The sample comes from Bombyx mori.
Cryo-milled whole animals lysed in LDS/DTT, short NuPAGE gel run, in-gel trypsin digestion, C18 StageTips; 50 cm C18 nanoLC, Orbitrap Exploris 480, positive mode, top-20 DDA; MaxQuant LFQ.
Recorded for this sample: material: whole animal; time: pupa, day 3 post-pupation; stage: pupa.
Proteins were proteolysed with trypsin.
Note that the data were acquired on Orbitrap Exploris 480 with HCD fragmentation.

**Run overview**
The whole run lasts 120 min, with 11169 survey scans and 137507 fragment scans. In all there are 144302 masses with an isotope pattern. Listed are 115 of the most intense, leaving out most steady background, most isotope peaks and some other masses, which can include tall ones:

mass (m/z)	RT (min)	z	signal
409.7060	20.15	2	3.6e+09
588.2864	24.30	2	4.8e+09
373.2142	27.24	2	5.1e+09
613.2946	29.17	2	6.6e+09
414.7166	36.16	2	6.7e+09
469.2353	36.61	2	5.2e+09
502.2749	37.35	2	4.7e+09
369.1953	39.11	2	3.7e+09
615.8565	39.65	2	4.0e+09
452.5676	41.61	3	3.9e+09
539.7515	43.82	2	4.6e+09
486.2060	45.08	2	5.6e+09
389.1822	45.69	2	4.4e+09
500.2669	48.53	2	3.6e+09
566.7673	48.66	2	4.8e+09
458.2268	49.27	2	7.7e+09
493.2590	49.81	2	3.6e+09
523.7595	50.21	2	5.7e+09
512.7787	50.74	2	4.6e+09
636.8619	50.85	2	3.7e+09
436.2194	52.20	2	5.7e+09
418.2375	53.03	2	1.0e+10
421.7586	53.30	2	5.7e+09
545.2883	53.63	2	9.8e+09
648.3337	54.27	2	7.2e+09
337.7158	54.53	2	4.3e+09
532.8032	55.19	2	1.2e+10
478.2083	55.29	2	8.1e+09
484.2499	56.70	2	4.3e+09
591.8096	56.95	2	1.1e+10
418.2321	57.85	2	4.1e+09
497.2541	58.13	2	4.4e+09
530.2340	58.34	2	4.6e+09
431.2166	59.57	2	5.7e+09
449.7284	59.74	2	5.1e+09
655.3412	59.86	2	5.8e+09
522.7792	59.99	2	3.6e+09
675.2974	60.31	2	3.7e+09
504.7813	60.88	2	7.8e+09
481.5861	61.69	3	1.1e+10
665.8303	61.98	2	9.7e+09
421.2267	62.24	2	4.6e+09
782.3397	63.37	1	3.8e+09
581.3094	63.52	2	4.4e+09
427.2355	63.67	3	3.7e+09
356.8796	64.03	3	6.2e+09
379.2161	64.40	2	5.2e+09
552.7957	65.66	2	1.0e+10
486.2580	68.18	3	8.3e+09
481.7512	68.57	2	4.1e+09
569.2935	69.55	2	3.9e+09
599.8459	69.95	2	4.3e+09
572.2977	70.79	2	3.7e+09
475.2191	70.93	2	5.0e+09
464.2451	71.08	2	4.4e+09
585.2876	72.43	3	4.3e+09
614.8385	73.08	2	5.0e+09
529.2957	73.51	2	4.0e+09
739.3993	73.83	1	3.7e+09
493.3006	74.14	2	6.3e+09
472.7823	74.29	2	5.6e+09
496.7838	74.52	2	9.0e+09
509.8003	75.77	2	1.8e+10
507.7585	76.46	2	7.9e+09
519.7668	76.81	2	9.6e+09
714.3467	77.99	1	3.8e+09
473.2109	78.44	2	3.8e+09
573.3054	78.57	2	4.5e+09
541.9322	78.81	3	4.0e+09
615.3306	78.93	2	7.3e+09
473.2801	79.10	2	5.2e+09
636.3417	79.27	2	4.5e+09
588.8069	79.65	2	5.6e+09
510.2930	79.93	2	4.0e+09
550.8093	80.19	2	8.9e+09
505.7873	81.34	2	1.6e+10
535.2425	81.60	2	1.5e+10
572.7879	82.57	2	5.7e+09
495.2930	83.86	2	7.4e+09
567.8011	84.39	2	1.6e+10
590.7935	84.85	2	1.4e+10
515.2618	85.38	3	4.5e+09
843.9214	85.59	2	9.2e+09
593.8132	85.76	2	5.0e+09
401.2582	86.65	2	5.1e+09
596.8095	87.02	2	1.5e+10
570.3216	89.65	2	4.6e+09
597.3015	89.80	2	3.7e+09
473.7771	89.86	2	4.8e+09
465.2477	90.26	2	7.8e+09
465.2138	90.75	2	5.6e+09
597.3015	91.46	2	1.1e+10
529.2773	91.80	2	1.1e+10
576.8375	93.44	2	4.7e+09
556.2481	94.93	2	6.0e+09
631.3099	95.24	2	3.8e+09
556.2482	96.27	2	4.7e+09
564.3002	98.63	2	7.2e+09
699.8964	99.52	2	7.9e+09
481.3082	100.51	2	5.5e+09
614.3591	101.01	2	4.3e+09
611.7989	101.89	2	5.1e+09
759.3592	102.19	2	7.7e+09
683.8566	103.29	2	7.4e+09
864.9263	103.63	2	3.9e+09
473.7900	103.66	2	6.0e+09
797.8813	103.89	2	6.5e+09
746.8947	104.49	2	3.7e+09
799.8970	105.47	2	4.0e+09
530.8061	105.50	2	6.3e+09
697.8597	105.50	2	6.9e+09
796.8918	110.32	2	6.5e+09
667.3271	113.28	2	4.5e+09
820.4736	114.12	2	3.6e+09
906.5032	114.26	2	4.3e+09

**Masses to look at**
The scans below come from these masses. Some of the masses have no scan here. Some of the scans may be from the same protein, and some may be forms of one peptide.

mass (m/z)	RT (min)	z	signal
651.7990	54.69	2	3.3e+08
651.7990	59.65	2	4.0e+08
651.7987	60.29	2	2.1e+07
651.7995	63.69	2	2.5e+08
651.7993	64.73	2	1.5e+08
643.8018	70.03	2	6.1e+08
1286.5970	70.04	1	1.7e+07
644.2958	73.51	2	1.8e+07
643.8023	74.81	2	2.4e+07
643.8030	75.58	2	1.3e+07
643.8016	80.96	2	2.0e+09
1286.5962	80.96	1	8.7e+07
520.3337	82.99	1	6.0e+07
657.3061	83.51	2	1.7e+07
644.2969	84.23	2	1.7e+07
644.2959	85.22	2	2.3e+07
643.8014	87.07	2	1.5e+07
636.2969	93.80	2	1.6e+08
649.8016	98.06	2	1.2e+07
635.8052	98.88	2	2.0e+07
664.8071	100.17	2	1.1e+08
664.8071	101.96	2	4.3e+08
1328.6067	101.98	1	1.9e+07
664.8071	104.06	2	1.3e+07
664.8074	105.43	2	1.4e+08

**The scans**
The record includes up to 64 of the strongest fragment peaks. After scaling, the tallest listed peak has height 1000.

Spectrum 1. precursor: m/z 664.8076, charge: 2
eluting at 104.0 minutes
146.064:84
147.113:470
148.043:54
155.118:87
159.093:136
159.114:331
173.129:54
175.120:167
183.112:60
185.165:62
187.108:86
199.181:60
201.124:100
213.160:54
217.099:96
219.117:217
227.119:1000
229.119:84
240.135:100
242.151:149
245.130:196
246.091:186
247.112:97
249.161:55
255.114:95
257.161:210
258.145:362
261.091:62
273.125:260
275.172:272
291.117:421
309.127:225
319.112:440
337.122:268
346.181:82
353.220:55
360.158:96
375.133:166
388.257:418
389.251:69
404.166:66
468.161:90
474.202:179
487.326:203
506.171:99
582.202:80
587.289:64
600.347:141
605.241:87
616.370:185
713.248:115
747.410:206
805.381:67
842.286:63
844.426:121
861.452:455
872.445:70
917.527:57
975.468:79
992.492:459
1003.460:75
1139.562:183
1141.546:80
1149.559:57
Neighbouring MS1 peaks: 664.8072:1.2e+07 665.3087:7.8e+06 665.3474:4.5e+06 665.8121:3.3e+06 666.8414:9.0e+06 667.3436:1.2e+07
Possible peptides:
1) [Acetyl]-M[Oxidation]FMNMEVLQK (probable)
Peak labels: 147.113: y1; 275.172: y2; 388.257: y3; 487.326: y4; 616.370: y5; 747.410: y6; 861.452: y7; 992.492: y8; 1139.562: y9; 337.122: b2; 468.161: b3; 582.202: b4; 713.248: b5; 842.286: b6; 257.161: y2-H2O; 258.145: y2-NH3; 844.426: y7-NH3; 975.468: y8-NH3; 273.125: b2-CH4SO; 319.112: b2-H2O; 404.166: b3-CH4SO; 309.127: a2; 185.165: internal VL-CO; 201.124: internal EV-CO; 213.160: internal VL; 229.119: internal EV; 242.151: internal LQ; 246.091: internal MN; 261.091: internal ME; 360.158: internal MEV; 375.133: internal NME; 474.202: internal NMEV

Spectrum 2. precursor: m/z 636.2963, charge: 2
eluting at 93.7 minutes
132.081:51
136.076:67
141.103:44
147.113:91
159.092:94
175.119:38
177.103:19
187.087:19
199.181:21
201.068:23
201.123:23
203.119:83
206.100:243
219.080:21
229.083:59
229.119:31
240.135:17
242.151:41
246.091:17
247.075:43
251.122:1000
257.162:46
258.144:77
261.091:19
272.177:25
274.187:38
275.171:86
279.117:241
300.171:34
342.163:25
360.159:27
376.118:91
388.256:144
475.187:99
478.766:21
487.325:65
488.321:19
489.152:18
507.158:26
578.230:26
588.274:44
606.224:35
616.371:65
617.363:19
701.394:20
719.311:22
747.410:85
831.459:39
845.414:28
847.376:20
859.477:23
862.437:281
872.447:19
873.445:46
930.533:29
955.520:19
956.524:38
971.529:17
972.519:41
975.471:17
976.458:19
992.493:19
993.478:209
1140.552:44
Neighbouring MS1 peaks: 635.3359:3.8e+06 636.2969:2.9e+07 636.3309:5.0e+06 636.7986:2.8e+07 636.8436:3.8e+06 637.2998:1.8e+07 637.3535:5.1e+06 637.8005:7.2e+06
Compared with scan 1, the neutral mass is about 57.02 Da lighter. Recurring here: that scan's y1, y2, y3, y4, y5 and y6.
Possible peptides:
1) MFMN[Deamidated]MEVLQK (secure)
Peak labels: 147.113: y1; 275.171: y2; 388.256: y3; 487.325: y4; 616.371: y5; 747.410: y6; 862.437: y7; 993.478: y8; 1140.552: y9; 279.117: b2; 257.162: y2-H2O; 258.144: y2-NH3; 300.171: y5-NH3^2; 845.414: y7-NH3; 975.471: y8-H2O; 976.458: y8-NH3; 251.122: a2; 201.123: internal EV-CO; 219.080: internal MN[Deamidated]-CO; 229.119: internal EV; 242.151: internal LQ; 247.075: internal MN[Deamidated]; 261.091: internal ME; 360.159: internal MEV; 376.118: internal N[Deamidated]ME; 475.187: internal N[Deamidated]MEV; 507.158: internal MN[Deamidated]ME

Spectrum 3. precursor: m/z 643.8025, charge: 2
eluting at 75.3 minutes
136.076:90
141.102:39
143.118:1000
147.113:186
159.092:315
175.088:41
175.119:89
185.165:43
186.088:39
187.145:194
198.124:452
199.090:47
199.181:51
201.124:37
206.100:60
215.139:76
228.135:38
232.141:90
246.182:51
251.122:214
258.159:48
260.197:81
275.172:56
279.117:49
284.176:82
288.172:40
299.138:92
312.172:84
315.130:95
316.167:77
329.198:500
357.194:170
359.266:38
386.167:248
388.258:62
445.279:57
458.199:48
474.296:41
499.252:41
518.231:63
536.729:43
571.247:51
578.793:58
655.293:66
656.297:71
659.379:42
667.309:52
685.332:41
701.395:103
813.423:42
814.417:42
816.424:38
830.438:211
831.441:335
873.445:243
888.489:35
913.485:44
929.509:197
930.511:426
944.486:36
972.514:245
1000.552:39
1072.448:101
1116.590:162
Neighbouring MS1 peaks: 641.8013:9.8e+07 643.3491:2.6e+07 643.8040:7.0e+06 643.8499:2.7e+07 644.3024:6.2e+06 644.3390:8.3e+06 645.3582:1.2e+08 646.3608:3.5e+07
Compared with scan 1, the neutral mass is about 42.01 Da lighter. Shared peaks include that scan's y1, y2 and y3.
Possible peptides:
1) MFMNM[Oxidation]EVLQK (uncertain)
2) MFM[Oxidation]NMEVLQK (outside chance)
The fragments leave the site open.
Peak labels for the leading candidate: 147.113: y1; 275.172: y2; 388.258: y3; 279.117: b2; 944.486: y8-CH4SO; 251.122: a2

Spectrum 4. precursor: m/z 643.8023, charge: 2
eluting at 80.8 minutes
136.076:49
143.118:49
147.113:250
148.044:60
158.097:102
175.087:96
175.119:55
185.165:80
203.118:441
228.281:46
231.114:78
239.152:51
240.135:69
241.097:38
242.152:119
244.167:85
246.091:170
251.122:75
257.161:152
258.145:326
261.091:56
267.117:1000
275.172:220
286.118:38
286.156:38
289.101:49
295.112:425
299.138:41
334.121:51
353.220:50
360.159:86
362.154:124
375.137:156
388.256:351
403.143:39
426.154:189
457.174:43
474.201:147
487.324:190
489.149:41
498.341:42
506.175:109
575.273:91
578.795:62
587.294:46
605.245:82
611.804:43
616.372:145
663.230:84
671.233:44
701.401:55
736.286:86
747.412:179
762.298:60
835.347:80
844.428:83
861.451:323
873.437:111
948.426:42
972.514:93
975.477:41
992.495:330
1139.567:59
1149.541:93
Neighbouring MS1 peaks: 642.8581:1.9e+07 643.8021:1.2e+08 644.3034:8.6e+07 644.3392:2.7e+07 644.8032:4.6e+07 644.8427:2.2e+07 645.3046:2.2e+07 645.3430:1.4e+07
Against scan 1, this peptide measures about 42.01 Da lighter. The peaks in common include that scan's y2, y3, y4, y5, y6, y7, y8 and y9. Moved by the same mass: scan 1's b2 to 295.112, b3 to 426.154, b5 to 671.233.
Possible peptides:
1) M[Oxidation]FMNMEVLQK (secure)
Peak labels: 147.113: y1; 275.172: y2; 388.256: y3; 487.324: y4; 616.372: y5; 747.412: y6; 861.451: y7; 992.495: y8; 1139.567: y9; 295.112: b2; 426.154: b3; 671.233: b5; 257.161: y2-H2O; 258.145: y2-NH3; 844.428: y7-NH3; 975.477: y8-NH3; 231.114: b2-CH4SO; 362.154: b3-CH4SO; 736.286: b6-CH4SO; 835.347: b7-CH4SO; 267.117: a2; 611.804: prec-CH4SO^2; 242.152: internal LQ; 246.091: internal MN; 261.091: internal ME; 360.159: internal MEV; 375.137: internal NME; 474.201: internal NMEV; 506.175: internal MNME

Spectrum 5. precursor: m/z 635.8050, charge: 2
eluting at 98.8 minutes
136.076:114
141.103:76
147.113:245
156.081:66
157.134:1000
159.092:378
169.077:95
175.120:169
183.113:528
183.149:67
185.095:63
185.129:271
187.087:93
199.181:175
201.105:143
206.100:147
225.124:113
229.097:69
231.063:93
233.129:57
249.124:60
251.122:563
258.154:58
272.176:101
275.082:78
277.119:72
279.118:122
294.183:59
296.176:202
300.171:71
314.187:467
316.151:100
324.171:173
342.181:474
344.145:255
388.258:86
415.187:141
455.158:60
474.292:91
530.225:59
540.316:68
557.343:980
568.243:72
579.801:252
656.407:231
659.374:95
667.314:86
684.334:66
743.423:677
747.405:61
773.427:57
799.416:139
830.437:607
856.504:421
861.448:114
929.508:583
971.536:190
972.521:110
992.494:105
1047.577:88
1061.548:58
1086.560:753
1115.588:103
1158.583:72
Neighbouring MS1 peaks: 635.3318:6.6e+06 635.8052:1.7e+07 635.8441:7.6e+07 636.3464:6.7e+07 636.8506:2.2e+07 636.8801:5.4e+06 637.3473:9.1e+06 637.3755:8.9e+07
Relative to scan 2, this peptide measures about 0.98 Da lighter. Shared peaks include scan 2's b2, y1, y3 and y6. Shifted by that mass: scan 2's y7 to 861.448, y8 to 992.494.
Possible peptides:
1) MFMNMEVLQK (probable)
Peak labels: 147.113: y1; 388.258: y3; 747.405: y6; 861.448: y7; 992.494: y8; 279.118: b2; 300.171: y5-NH3^2; 251.122: a2
Likely co-fragmented peptide: ALNDIWPTLAR/2 at m/z 635.35, with 175.120: y1; 185.129: b2; 557.343: y5; 743.423: y6; 856.504: y7; 971.536: y8

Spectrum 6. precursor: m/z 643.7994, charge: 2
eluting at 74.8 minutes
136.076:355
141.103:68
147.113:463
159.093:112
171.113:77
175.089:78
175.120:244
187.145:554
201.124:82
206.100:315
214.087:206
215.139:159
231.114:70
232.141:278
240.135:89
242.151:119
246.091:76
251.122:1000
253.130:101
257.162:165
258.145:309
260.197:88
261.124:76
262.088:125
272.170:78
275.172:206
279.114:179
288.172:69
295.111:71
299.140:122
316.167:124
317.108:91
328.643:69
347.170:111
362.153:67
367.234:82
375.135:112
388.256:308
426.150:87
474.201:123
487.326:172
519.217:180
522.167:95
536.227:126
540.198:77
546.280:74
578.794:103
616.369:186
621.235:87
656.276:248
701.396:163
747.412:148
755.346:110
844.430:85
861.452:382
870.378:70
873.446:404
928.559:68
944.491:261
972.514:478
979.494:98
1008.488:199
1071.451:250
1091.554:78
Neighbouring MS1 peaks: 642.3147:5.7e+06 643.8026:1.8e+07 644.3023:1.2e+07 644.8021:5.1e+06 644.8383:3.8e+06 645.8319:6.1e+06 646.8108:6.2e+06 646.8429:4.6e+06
The same precursor as scan 4, but 6 min earlier. A modification may sit on another residue here, which would move the fragments between the two sites. Shared peaks include scan 4's b3, y1, y2, y3, y4, y5, y6 and y7.
Possible peptides:
1) MFM[Oxidation]NMEVLQK (secure)
Peak labels: 147.113: y1; 275.172: y2; 388.256: y3; 487.326: y4; 616.369: y5; 747.412: y6; 861.452: y7; 1008.488: y8; 279.114: b2; 426.150: b3; 540.198: b4; 257.162: y2-H2O; 258.145: y2-NH3; 844.430: y7-NH3; 944.491: y8-CH4SO; 1091.554: y9-CH4SO; 362.153: b3-CH4SO; 251.122: a2; 375.135: internal NME; 474.201: internal NMEV; 522.167: internal M[Oxidation]NME

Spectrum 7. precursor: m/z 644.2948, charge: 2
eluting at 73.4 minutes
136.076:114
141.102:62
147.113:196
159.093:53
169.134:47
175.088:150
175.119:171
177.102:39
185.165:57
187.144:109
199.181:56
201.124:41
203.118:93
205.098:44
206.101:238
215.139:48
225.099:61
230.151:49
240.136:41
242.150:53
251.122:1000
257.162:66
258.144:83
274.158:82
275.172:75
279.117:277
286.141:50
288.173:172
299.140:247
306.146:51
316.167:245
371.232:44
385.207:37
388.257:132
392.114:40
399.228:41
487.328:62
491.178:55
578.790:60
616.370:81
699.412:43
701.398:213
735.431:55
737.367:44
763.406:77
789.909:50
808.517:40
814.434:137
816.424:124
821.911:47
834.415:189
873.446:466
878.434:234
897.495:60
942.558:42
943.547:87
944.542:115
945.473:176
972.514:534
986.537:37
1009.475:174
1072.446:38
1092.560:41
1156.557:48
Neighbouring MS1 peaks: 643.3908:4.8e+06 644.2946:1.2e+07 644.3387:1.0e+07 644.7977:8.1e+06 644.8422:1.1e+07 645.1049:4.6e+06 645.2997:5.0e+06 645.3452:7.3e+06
Against scan 4, the neutral mass is about 0.99 Da heavier. The peaks in common include that scan's y1, y2, y3, y4 and y5.
Possible peptides:
1) MFMN[Deamidated]M[Oxidation]EVLQK (secure)
Peak labels: 147.113: y1; 275.172: y2; 388.257: y3; 487.328: y4; 616.370: y5; 763.406: y6; 878.434: y7; 1009.475: y8; 1156.557: y9; 279.117: b2; 257.162: y2-H2O; 258.144: y2-NH3; 371.232: y3-NH3; 699.412: y6-CH4SO; 814.434: y7-CH4SO; 945.473: y8-CH4SO; 251.122: a2; 392.114: internal N[Deamidated]M[Oxidation]E

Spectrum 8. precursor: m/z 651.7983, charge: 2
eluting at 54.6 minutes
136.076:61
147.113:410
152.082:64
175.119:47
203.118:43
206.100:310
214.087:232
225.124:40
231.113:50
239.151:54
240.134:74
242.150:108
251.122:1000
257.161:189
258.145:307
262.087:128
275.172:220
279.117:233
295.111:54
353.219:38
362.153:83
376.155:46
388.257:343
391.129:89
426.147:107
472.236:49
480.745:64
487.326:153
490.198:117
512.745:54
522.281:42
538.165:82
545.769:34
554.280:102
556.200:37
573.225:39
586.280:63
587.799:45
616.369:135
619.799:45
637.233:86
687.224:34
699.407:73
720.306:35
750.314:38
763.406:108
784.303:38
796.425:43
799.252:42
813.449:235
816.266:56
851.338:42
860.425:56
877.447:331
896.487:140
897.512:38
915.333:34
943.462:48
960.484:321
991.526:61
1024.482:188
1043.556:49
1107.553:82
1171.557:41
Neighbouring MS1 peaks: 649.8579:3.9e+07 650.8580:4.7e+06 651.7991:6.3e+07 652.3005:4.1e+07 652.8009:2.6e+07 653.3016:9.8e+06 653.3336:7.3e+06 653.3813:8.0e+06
Against scan 4, this peptide measures about 15.99 Da heavier. The peaks in common include that scan's y1, y2, y3, y4 and y5. Moved by the same mass: that scan's y6 to 763.406, y7 to 877.447.
Possible peptides:
1) MFM[Oxidation]NM[Oxidation]EVLQK (secure)
Peak labels: 147.113: y1; 275.172: y2; 388.257: y3; 487.326: y4; 616.369: y5; 763.406: y6; 877.447: y7; 1024.482: y8; 512.745: y8^2; 1171.557: y9; 586.280: y9^2; 279.117: b2; 257.161: y2-H2O; 258.145: y2-NH3; 699.407: y6-CH4SO; 813.449: y7-CH4SO; 860.425: y7-NH3; 960.484: y8-CH4SO; 480.745: y8-CH4SO^2; 1107.553: y9-CH4SO; 554.280: y9-CH4SO^2; 362.153: b3-CH4SO; 799.252: b6-NH3; 251.122: a2; 619.799: prec-CH4SO^2; 242.150: internal LQ; 262.087: internal M[Oxidation]N; 295.111: internal FM[Oxidation]; 376.155: internal M[Oxidation]EV; 391.129: internal NM[Oxidation]E; 490.198: internal NM[Oxidation]EV; 538.165: internal M[Oxidation]NM[Oxidation]E

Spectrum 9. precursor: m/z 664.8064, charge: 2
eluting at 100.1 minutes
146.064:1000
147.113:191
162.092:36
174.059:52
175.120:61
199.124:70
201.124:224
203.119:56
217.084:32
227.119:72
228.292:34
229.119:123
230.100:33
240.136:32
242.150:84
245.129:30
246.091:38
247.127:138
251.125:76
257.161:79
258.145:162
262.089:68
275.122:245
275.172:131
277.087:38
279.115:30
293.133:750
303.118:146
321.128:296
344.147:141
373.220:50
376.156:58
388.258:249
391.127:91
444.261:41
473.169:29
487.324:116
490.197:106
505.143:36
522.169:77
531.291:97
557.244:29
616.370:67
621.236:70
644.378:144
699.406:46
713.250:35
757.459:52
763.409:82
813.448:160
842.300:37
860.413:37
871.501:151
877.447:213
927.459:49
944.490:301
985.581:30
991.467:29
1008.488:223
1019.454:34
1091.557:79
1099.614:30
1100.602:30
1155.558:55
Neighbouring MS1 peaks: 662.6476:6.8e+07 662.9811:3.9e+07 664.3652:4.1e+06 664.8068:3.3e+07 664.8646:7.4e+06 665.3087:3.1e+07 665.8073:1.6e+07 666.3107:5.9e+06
Same precursor as scan 1, but 4 min earlier. A modification may sit on another residue here, which would move the fragments between the two sites. Shared peaks include scan 1's b5, b6, y1, y2, y3, y4 and y5.
Possible peptides:
1) [Acetyl]-MFMNM[Oxidation]EVLQK (probable)
Peak labels: 147.113: y1; 275.172: y2; 388.258: y3; 487.324: y4; 616.370: y5; 763.409: y6; 877.447: y7; 1008.488: y8; 1155.558: y9; 174.059: b1; 321.128: b2; 713.250: b5; 842.300: b6; 257.161: y2-H2O; 258.145: y2-NH3; 699.406: y6-CH4SO; 813.448: y7-CH4SO; 860.413: y7-NH3; 944.490: y8-CH4SO; 991.467: y8-NH3; 1091.557: y9-CH4SO; 303.118: b2-H2O; 146.064: a1; 293.133: a2; 201.124: internal EV-CO; 229.119: internal EV; 242.150: internal LQ; 246.091: internal MN; 251.125: internal FM-CO; 262.089: internal NM[Oxidation]; 277.087: internal M[Oxidation]E; 279.115: internal FM; 376.156: internal M[Oxidation]EV; 391.127: internal NM[Oxidation]E; 490.197: internal NM[Oxidation]EV; 522.169: internal MNM[Oxidation]E

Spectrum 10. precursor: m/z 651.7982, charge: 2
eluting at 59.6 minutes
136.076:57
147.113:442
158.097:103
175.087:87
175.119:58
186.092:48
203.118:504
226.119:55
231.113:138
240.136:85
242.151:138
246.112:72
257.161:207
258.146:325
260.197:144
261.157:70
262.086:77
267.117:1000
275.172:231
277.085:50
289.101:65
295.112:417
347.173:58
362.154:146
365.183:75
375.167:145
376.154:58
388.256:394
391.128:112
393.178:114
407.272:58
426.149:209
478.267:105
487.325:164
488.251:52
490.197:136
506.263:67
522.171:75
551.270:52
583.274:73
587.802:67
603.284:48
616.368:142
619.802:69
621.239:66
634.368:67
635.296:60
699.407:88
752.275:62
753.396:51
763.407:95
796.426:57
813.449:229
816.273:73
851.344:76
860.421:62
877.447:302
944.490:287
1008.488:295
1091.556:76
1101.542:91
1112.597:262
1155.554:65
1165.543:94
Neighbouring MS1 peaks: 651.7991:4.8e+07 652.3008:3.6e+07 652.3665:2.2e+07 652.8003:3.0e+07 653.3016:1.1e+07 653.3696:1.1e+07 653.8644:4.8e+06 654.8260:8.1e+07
The same precursor as scan 8, but 5 min later. A modification may sit on another residue here, which would move the fragments between the two sites. Shared peaks include scan 8's y1, y2, y3, y4, y5, y6 and y7.
Possible peptides:
1) M[Oxidation]FMNM[Oxidation]EVLQK (secure)
Peak labels: 147.113: y1; 275.172: y2; 388.256: y3; 487.325: y4; 616.368: y5; 763.407: y6; 877.447: y7; 1008.488: y8; 1155.554: y9; 295.112: b2; 426.149: b3; 816.273: b6; 257.161: y2-H2O; 258.146: y2-NH3; 699.407: y6-CH4SO; 813.449: y7-CH4SO; 860.421: y7-NH3; 944.490: y8-CH4SO; 1091.556: y9-CH4SO; 231.113: b2-CH4SO; 362.154: b3-CH4SO; 752.275: b6-CH4SO; 851.344: b7-CH4SO; 267.117: a2; 619.802: prec-CH4SO^2; 242.151: internal LQ; 262.086: internal NM[Oxidation]; 277.085: internal M[Oxidation]E; 376.154: internal M[Oxidation]EV; 391.128: internal NM[Oxidation]E; 490.197: internal NM[Oxidation]EV; 522.171: internal MNM[Oxidation]E

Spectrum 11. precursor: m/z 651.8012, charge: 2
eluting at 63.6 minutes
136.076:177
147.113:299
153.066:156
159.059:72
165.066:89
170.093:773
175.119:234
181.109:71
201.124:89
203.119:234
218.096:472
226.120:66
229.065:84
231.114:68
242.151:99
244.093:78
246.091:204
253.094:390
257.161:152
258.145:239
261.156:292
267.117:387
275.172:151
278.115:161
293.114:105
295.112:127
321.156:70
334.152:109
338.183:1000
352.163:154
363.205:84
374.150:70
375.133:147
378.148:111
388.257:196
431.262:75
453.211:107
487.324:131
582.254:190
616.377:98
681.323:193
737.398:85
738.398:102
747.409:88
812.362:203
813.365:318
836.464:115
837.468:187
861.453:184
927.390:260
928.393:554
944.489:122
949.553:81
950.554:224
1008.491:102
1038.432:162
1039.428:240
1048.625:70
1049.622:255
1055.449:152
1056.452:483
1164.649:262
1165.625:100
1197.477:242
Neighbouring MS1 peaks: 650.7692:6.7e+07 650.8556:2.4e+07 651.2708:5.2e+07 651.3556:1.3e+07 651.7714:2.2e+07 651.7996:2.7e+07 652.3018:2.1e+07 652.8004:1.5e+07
The same precursor as scan 8, but 9 min later. A modification may sit on another residue here, which would move the fragments between the two sites. Recurring here: scan 8's y1, y2, y3 and y4.
Possible peptides:
1) M[Oxidation]FM[Oxidation]NMEVLQK (secure)
Peak labels: 147.113: y1; 275.172: y2; 388.257: y3; 487.324: y4; 747.409: y6; 861.453: y7; 1008.491: y8; 295.112: b2; 257.161: y2-H2O; 258.145: y2-NH3; 944.489: y8-CH4SO; 231.114: b2-CH4SO; 378.148: b3-CH4SO; 267.117: a2
Likely co-fragmented peptide: NMQDMVEDYR/2 at m/z 650.77, with 175.119: y1; 246.091: b2; 338.183: y2; 374.150: b3; 453.211: y3; 582.254: y4; 681.323: y5; 812.362: y6; 927.390: y7; 1055.449: y8

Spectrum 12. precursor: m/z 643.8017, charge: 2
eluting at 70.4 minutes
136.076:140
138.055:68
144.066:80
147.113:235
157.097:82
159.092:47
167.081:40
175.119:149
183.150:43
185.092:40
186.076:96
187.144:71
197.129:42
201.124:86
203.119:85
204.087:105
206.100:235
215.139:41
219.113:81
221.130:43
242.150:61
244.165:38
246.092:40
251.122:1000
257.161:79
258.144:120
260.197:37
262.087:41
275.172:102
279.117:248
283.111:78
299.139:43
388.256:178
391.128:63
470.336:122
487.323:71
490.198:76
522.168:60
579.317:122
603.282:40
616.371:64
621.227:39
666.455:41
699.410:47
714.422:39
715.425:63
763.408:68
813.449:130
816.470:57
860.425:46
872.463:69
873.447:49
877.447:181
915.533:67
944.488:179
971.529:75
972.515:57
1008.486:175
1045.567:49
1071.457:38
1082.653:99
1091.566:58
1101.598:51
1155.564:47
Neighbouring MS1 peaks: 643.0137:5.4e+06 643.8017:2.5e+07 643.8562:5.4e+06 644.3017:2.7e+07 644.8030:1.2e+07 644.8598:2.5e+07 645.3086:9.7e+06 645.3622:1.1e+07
The same precursor as scan 4, but 10 min earlier. A modification may sit on another residue here, which would move the fragments between the two sites. The peaks in common include that scan's y1, y2, y3, y4 and y5.
Possible peptides:
1) MFMNM[Oxidation]EVLQK (secure)
Peak labels: 147.113: y1; 275.172: y2; 388.256: y3; 487.323: y4; 616.371: y5; 763.408: y6; 877.447: y7; 1008.486: y8; 1155.564: y9; 279.117: b2; 257.161: y2-H2O; 258.144: y2-NH3; 699.410: y6-CH4SO; 813.449: y7-CH4SO; 860.425: y7-NH3; 944.488: y8-CH4SO; 251.122: a2; 242.150: internal LQ; 246.092: internal MN; 262.087: internal NM[Oxidation]; 391.128: internal NM[Oxidation]E; 490.198: internal NM[Oxidation]EV; 522.168: internal MNM[Oxidation]E

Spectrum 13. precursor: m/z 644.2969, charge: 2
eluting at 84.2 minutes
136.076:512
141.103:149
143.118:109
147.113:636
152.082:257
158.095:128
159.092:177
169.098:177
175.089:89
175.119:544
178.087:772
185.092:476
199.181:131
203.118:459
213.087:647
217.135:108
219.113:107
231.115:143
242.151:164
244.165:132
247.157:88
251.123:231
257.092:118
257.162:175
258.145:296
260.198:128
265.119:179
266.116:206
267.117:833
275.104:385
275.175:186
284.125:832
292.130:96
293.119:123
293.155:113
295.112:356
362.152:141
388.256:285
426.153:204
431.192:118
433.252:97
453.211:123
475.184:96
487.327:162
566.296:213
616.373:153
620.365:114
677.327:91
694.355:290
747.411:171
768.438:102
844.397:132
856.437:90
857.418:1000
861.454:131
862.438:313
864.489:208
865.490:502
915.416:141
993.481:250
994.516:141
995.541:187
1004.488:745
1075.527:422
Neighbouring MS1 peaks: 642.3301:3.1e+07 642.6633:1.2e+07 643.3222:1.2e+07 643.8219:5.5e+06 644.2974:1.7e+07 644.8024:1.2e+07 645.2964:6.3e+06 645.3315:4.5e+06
The same precursor as scan 7, but 11 min later. A modification may sit on another residue here, which would move the fragments between the two sites. The peaks in common include that scan's y1, y2, y3, y4 and y5.
Possible peptides:
1) M[Oxidation]FMN[Deamidated]MEVLQK (probable)
Peak labels: 147.113: y1; 275.175: y2; 388.256: y3; 487.327: y4; 616.373: y5; 747.411: y6; 862.438: y7; 993.481: y8; 295.112: b2; 426.153: b3; 257.162: y2-H2O; 258.145: y2-NH3; 231.115: b2-CH4SO; 362.152: b3-CH4SO; 267.117: a2

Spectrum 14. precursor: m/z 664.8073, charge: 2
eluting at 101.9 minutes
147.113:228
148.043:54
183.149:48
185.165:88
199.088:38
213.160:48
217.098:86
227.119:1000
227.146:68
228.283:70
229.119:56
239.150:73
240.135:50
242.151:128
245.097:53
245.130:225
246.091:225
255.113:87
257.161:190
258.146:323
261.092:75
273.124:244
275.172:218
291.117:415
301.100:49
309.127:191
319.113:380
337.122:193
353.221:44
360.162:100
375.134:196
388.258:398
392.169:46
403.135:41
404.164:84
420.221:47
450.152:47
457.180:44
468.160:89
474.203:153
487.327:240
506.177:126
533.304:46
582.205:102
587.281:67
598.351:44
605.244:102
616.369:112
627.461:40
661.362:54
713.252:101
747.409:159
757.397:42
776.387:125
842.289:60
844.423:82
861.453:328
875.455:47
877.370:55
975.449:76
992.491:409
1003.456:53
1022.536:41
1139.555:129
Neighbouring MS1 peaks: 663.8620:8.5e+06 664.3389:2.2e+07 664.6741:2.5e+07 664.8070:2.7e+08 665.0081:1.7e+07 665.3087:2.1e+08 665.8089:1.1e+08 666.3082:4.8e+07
The same precursor as scan 1, but 2 min earlier. Shared peaks include scan 1's y2, y3, y4, y5, y6, y7, y8 and y9.
Possible peptides:
1) [Acetyl]-M[Oxidation]FMNMEVLQK (probable)
Peak labels: 147.113: y1; 275.172: y2; 388.258: y3; 487.327: y4; 616.369: y5; 747.409: y6; 861.453: y7; 992.491: y8; 1139.555: y9; 337.122: b2; 468.160: b3; 582.205: b4; 713.252: b5; 842.289: b6; 257.161: y2-H2O; 258.146: y2-NH3; 598.351: y5-H2O; 844.423: y7-NH3; 273.124: b2-CH4SO; 319.113: b2-H2O; 404.164: b3-CH4SO; 450.152: b3-H2O; 309.127: a2; 185.165: internal VL-CO; 213.160: internal VL; 229.119: internal EV; 242.151: internal LQ; 246.091: internal MN; 261.092: internal ME; 360.162: internal MEV; 375.134: internal NME; 474.203: internal NMEV; 506.177: internal MNME

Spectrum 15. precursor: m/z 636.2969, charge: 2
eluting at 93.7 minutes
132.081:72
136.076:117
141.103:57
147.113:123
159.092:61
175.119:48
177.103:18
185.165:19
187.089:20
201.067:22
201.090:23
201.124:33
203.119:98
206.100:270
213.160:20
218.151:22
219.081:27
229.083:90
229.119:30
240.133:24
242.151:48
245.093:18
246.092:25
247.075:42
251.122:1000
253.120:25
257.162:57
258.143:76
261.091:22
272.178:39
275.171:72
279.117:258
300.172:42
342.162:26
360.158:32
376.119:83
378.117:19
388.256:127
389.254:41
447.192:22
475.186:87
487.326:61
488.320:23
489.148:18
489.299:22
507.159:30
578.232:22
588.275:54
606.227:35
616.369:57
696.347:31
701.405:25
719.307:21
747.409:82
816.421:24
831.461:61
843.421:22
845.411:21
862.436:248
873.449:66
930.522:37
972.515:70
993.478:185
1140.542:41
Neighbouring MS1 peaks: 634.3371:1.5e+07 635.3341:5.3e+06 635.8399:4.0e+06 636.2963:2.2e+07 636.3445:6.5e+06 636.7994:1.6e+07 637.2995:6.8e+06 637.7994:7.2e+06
The same precursor as scan 2 and at about the same time. Shared peaks include scan 2's y2, y3, y4, y5, y6, y7, y8 and y9.
Possible peptides:
1) MFMN[Deamidated]MEVLQK (secure)
Peak labels: 147.113: y1; 275.171: y2; 388.256: y3; 487.326: y4; 616.369: y5; 747.409: y6; 862.436: y7; 993.478: y8; 1140.542: y9; 279.117: b2; 257.162: y2-H2O; 258.143: y2-NH3; 300.172: y5-NH3^2; 845.411: y7-NH3; 251.122: a2; 185.165: internal VL-CO; 201.124: internal EV-CO; 213.160: internal VL; 219.081: internal MN[Deamidated]-CO; 229.119: internal EV; 242.151: internal LQ; 247.075: internal MN[Deamidated]; 261.091: internal ME; 360.158: internal MEV; 376.119: internal N[Deamidated]ME; 378.117: internal MN[Deamidated]M; 475.186: internal N[Deamidated]MEV; 507.159: internal MN[Deamidated]ME

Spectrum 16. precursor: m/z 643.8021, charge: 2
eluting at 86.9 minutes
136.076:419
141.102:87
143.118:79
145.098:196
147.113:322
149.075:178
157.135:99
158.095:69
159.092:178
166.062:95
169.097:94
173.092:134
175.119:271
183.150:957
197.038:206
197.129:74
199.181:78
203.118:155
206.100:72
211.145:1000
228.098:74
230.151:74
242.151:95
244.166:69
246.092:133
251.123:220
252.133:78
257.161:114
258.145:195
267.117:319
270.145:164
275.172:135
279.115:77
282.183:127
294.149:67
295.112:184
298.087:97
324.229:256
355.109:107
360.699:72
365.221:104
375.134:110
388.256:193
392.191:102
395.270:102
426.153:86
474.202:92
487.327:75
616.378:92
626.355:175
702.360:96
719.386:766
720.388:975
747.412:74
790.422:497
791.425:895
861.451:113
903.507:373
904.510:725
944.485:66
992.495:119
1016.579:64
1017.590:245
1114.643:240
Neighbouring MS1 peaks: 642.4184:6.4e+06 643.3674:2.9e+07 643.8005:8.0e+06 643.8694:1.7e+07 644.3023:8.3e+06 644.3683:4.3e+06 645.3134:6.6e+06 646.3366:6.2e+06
Same precursor as scan 4, but 6 min later. Shared peaks include that scan's b3, y1, y2, y3, y4, y6, y7 and y8.
Possible peptides:
1) M[Oxidation]FMNMEVLQK (probable)
Peak labels: 147.113: y1; 275.172: y2; 388.256: y3; 487.327: y4; 747.412: y6; 861.451: y7; 992.495: y8; 295.112: b2; 426.153: b3; 257.161: y2-H2O; 258.145: y2-NH3; 267.117: a2

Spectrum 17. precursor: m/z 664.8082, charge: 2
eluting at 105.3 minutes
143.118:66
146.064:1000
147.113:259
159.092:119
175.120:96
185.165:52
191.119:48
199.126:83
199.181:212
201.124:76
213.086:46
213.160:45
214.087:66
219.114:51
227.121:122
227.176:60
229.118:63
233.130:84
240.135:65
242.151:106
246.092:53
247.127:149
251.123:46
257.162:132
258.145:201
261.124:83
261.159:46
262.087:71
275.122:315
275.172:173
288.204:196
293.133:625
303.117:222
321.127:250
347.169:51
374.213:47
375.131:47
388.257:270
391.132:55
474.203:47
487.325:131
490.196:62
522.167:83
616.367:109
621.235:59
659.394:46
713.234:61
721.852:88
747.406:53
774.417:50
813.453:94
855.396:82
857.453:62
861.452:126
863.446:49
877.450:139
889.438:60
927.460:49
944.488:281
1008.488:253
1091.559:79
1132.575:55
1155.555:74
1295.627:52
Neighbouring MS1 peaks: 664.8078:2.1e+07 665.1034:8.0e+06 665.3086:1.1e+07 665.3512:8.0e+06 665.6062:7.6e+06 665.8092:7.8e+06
Same precursor as scan 1. A modification may sit on another residue here, which would move the fragments between the two sites. Shared peaks include scan 1's y1, y2, y3, y4, y5, y6 and y7.
Possible peptides:
1) [Acetyl]-MFM[Oxidation]NMEVLQK (favoured)
2) [Acetyl]-MFMNM[Oxidation]EVLQK (outside chance)
The fragments leave the site open.
Peak labels for the leading candidate: 147.113: y1; 275.172: y2; 388.257: y3; 487.325: y4; 616.367: y5; 747.406: y6; 861.452: y7; 1008.488: y8; 1155.555: y9; 321.127: b2; 257.162: y2-H2O; 258.145: y2-NH3; 944.488: y8-CH4SO; 1091.559: y9-CH4SO; 303.117: b2-H2O; 146.064: a1; 293.133: a2; 185.165: internal VL-CO; 201.124: internal EV-CO; 213.160: internal VL; 229.118: internal EV; 242.151: internal LQ; 246.092: internal NM; 262.087: internal M[Oxidation]N; 375.131: internal NME; 474.203: internal NMEV; 522.167: internal M[Oxidation]NME

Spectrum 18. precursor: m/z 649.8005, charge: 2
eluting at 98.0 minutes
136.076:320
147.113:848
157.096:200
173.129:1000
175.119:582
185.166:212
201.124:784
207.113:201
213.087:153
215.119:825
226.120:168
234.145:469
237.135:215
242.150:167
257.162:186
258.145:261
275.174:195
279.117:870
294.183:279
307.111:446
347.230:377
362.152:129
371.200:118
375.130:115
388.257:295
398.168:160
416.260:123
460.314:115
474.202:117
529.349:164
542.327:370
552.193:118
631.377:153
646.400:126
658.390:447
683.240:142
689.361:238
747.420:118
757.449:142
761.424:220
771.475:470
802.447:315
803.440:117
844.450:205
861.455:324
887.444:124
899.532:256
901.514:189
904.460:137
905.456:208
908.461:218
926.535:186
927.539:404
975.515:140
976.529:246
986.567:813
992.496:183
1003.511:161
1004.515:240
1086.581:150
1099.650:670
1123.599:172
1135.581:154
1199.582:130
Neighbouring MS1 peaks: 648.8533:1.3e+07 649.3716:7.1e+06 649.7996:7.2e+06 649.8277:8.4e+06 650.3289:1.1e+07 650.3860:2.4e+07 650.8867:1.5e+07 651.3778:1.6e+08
Against scan 5, the neutral mass is about 27.99 Da heavier. The peaks in common include that scan's y1, y3, y6, y7 and y8. Moved by the same mass: that scan's b2 to 307.111.
Possible peptides:
1) [Formyl]-MFMNMEVLQK (probable)
Peak labels: 147.113: y1; 275.174: y2; 388.257: y3; 747.420: y6; 861.455: y7; 992.496: y8; 307.111: b2; 552.193: b4; 683.240: b5; 257.162: y2-H2O; 258.145: y2-NH3; 279.117: a2; 474.202: internal NMEV

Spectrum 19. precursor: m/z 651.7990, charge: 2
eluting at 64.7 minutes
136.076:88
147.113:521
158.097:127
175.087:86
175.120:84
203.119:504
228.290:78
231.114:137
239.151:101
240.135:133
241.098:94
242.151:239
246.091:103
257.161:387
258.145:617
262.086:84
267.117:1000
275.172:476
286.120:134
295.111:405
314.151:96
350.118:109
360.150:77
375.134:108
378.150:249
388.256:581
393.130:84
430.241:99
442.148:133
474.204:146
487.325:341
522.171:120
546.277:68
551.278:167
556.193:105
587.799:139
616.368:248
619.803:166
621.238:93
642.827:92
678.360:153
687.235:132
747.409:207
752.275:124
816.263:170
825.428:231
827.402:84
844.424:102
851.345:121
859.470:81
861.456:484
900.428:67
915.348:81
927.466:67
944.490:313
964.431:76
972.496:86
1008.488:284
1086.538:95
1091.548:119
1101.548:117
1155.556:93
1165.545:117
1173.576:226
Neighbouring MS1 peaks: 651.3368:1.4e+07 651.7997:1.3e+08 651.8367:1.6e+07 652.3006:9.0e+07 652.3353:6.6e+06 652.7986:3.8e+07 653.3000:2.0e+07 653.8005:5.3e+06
The same precursor as scan 8, but 10 min later. A modification may sit on another residue here, which would move the fragments between the two sites. The peaks in common include scan 8's y1, y2, y3, y4 and y5.
Possible peptides:
1) M[Oxidation]FM[Oxidation]NMEVLQK (secure)
Peak labels: 147.113: y1; 275.172: y2; 388.256: y3; 487.325: y4; 616.368: y5; 747.409: y6; 861.456: y7; 1008.488: y8; 1155.556: y9; 295.111: b2; 442.148: b3; 556.193: b4; 687.235: b5; 915.348: b7; 257.161: y2-H2O; 258.145: y2-NH3; 844.424: y7-NH3; 944.490: y8-CH4SO; 231.114: b2-CH4SO; 378.150: b3-CH4SO; 752.275: b6-CH4SO; 851.345: b7-CH4SO; 964.431: b8-CH4SO; 267.117: a2; 619.803: prec-CH4SO^2; 242.151: internal LQ; 246.091: internal NM; 262.086: internal M[Oxidation]N; 375.134: internal NME; 393.130: internal M[Oxidation]NM; 474.204: internal NMEV; 522.171: internal M[Oxidation]NME
Likely co-fragmented peptide: KSNFFFTPGTR/2 at m/z 651.34, with 175.120: y1; 430.241: y4; 678.360: y6; 825.428: y7; 972.496: y8; 1086.538: y9; 1173.576: y10

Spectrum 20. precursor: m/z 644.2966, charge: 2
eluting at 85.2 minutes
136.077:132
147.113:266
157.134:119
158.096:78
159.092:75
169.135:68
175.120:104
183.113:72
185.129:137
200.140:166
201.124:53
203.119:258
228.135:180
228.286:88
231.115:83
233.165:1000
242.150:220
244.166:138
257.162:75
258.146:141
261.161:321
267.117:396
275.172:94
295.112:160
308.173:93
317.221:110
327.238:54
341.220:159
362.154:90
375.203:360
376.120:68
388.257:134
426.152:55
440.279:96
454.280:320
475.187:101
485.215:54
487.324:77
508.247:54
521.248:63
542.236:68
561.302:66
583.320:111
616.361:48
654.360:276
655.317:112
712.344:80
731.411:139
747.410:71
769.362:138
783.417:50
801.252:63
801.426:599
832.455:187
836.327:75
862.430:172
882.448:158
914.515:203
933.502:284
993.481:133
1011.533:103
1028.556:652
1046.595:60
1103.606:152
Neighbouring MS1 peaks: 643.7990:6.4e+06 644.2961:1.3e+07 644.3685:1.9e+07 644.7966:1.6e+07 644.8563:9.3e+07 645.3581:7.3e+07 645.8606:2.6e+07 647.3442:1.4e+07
The same precursor as scan 13. Recurring here: scan 13's y1, y2, y3, y4, y5, y6, y7 and y8.
Possible peptides:
1) M[Oxidation]FMN[Deamidated]MEVLQK (secure)
Peak labels: 147.113: y1; 275.172: y2; 388.257: y3; 487.324: y4; 616.361: y5; 747.410: y6; 862.430: y7; 993.481: y8; 295.112: b2; 426.152: b3; 801.252: b6; 257.162: y2-H2O; 258.146: y2-NH3; 231.115: b2-CH4SO; 362.154: b3-CH4SO; 836.327: b7-CH4SO; 267.117: a2

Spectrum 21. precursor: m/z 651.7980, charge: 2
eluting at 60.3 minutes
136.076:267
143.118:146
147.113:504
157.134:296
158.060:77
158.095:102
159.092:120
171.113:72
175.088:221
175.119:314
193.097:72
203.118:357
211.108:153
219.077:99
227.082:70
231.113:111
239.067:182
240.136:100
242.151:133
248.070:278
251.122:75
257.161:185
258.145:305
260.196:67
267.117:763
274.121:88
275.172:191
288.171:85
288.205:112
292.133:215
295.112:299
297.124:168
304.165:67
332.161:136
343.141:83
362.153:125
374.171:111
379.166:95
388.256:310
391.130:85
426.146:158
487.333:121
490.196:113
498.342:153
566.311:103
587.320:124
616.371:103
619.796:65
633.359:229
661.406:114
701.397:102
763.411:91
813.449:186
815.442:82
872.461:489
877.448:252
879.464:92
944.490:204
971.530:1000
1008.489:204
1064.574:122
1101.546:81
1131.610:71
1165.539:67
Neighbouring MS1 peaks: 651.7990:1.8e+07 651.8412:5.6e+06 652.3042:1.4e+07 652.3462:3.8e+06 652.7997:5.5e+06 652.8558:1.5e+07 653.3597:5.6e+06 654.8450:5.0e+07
Same precursor as scan 10. Recurring here: scan 10's b2, y1, y2, y3, y5, y6, y7 and y8.
Possible peptides:
1) M[Oxidation]FMNM[Oxidation]EVLQK (secure)
Peak labels: 147.113: y1; 275.172: y2; 388.256: y3; 616.371: y5; 763.411: y6; 877.448: y7; 1008.489: y8; 295.112: b2; 257.161: y2-H2O; 258.145: y2-NH3; 813.449: y7-CH4SO; 944.490: y8-CH4SO; 231.113: b2-CH4SO; 362.153: b3-CH4SO; 267.117: a2; 619.796: prec-CH4SO^2; 391.130: internal NM[Oxidation]E; 490.196: internal NM[Oxidation]EV

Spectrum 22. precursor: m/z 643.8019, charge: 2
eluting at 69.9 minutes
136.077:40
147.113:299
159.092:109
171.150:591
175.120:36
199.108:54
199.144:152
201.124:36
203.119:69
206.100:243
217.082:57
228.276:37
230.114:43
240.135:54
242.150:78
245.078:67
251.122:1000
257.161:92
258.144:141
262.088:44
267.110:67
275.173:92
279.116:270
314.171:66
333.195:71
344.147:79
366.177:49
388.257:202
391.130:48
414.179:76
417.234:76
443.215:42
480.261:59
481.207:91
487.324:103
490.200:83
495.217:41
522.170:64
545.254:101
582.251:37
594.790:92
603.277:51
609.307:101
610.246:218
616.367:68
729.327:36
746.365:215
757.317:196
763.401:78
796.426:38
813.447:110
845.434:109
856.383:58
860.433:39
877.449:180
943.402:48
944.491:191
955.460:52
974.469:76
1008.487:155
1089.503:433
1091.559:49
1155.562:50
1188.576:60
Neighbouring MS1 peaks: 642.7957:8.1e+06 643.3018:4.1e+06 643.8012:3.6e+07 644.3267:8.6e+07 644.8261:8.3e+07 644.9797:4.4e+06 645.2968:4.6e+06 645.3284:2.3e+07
Same precursor as scan 16, but 17 min earlier. A modification may sit on another residue here, which would move the fragments between the two sites. The peaks in common include scan 16's y1, y2, y3 and y4.
Possible peptides:
1) MFMNM[Oxidation]EVLQK (secure)
Peak labels: 147.113: y1; 275.173: y2; 388.257: y3; 487.324: y4; 616.367: y5; 763.401: y6; 877.449: y7; 1008.487: y8; 1155.562: y9; 279.116: b2; 257.161: y2-H2O; 258.144: y2-NH3; 746.365: y6-NH3; 813.447: y7-CH4SO; 860.433: y7-NH3; 944.491: y8-CH4SO; 1091.559: y9-CH4SO; 251.122: a2; 391.130: internal NM[Oxidation]E; 490.200: internal NM[Oxidation]EV; 522.170: internal MNM[Oxidation]E
Likely co-fragmented peptide: VVDEVHEFWK/2 at m/z 644.32, with 199.144: b2; 314.171: b3; 333.195: y2; 443.215: b4; 480.261: y3; 609.307: y4; 845.434: y6; 955.460: b8; 974.469: y7; 1089.503: y8; 1188.576: y9

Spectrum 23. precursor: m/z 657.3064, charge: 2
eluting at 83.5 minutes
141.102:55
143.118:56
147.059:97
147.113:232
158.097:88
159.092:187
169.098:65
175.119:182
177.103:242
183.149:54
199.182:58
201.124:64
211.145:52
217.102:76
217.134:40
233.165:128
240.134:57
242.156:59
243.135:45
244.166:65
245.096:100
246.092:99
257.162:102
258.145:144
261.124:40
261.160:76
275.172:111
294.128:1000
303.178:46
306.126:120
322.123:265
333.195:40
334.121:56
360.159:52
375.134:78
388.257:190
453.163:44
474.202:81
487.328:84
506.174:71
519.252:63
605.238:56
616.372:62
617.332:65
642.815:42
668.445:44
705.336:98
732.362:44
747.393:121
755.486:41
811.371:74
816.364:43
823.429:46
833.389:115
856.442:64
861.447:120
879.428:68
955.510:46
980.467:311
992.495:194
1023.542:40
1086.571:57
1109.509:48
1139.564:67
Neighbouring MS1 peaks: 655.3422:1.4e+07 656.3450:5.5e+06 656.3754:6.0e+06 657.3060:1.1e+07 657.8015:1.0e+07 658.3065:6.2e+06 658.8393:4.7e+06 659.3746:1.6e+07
Compared with scan 5, the neutral mass is about 43.00 Da heavier. The peaks in common include scan 5's y1, y3, y7 and y8. Shifted by that mass: scan 5's b2 to 322.123.
Possible peptides:
1) [Carbamyl]-MFMNMEVLQK (probable)
Peak labels: 147.113: y1; 275.172: y2; 388.257: y3; 487.328: y4; 616.372: y5; 861.447: y7; 992.495: y8; 1139.564: y9; 322.123: b2; 453.163: b3; 257.162: y2-H2O; 258.145: y2-NH3; 147.059: a1; 294.128: a2; 246.092: internal MN; 360.159: internal MEV; 375.134: internal NME; 474.202: internal NMEV; 506.174: internal MNME

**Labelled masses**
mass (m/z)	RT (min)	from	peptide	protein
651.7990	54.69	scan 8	MFM[Oxidation]NM[Oxidation]EVLQK	SP2
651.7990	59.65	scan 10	M[Oxidation]FMNM[Oxidation]EVLQK	SP2
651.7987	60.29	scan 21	M[Oxidation]FMNM[Oxidation]EVLQK	SP2
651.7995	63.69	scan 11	M[Oxidation]FM[Oxidation]NMEVLQK	SP2
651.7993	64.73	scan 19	M[Oxidation]FM[Oxidation]NMEVLQK	SP2
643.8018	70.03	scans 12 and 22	MFMNM[Oxidation]EVLQK	SP2
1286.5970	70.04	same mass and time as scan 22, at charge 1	MFMNM[Oxidation]EVLQK	SP2
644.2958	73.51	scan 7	MFMN[Deamidated]M[Oxidation]EVLQK	SP2
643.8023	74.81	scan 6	MFM[Oxidation]NMEVLQK	SP2
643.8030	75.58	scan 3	MFMNM[Oxidation]EVLQK (site uncertain)	SP2
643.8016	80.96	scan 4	M[Oxidation]FMNMEVLQK	SP2
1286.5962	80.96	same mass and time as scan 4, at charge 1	M[Oxidation]FMNMEVLQK	SP2
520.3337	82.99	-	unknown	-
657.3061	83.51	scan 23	[Carbamyl]-MFMNMEVLQK	SP2
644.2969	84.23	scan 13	M[Oxidation]FMN[Deamidated]MEVLQK	SP2
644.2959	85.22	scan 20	M[Oxidation]FMN[Deamidated]MEVLQK	SP2
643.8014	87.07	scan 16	M[Oxidation]FMNMEVLQK	SP2
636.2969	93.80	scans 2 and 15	MFMN[Deamidated]MEVLQK	SP2
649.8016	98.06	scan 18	[Formyl]-MFMNMEVLQK	SP2
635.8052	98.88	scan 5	MFMNMEVLQK	SP2
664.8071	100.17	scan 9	[Acetyl]-MFMNM[Oxidation]EVLQK	SP2
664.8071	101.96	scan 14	[Acetyl]-M[Oxidation]FMNMEVLQK	SP2
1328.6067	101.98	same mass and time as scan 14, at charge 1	[Acetyl]-M[Oxidation]FMNMEVLQK	SP2
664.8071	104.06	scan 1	[Acetyl]-M[Oxidation]FMNMEVLQK	SP2
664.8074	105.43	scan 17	[Acetyl]-MFM[Oxidation]NMEVLQK (uncertain)	SP2, if the peptide is right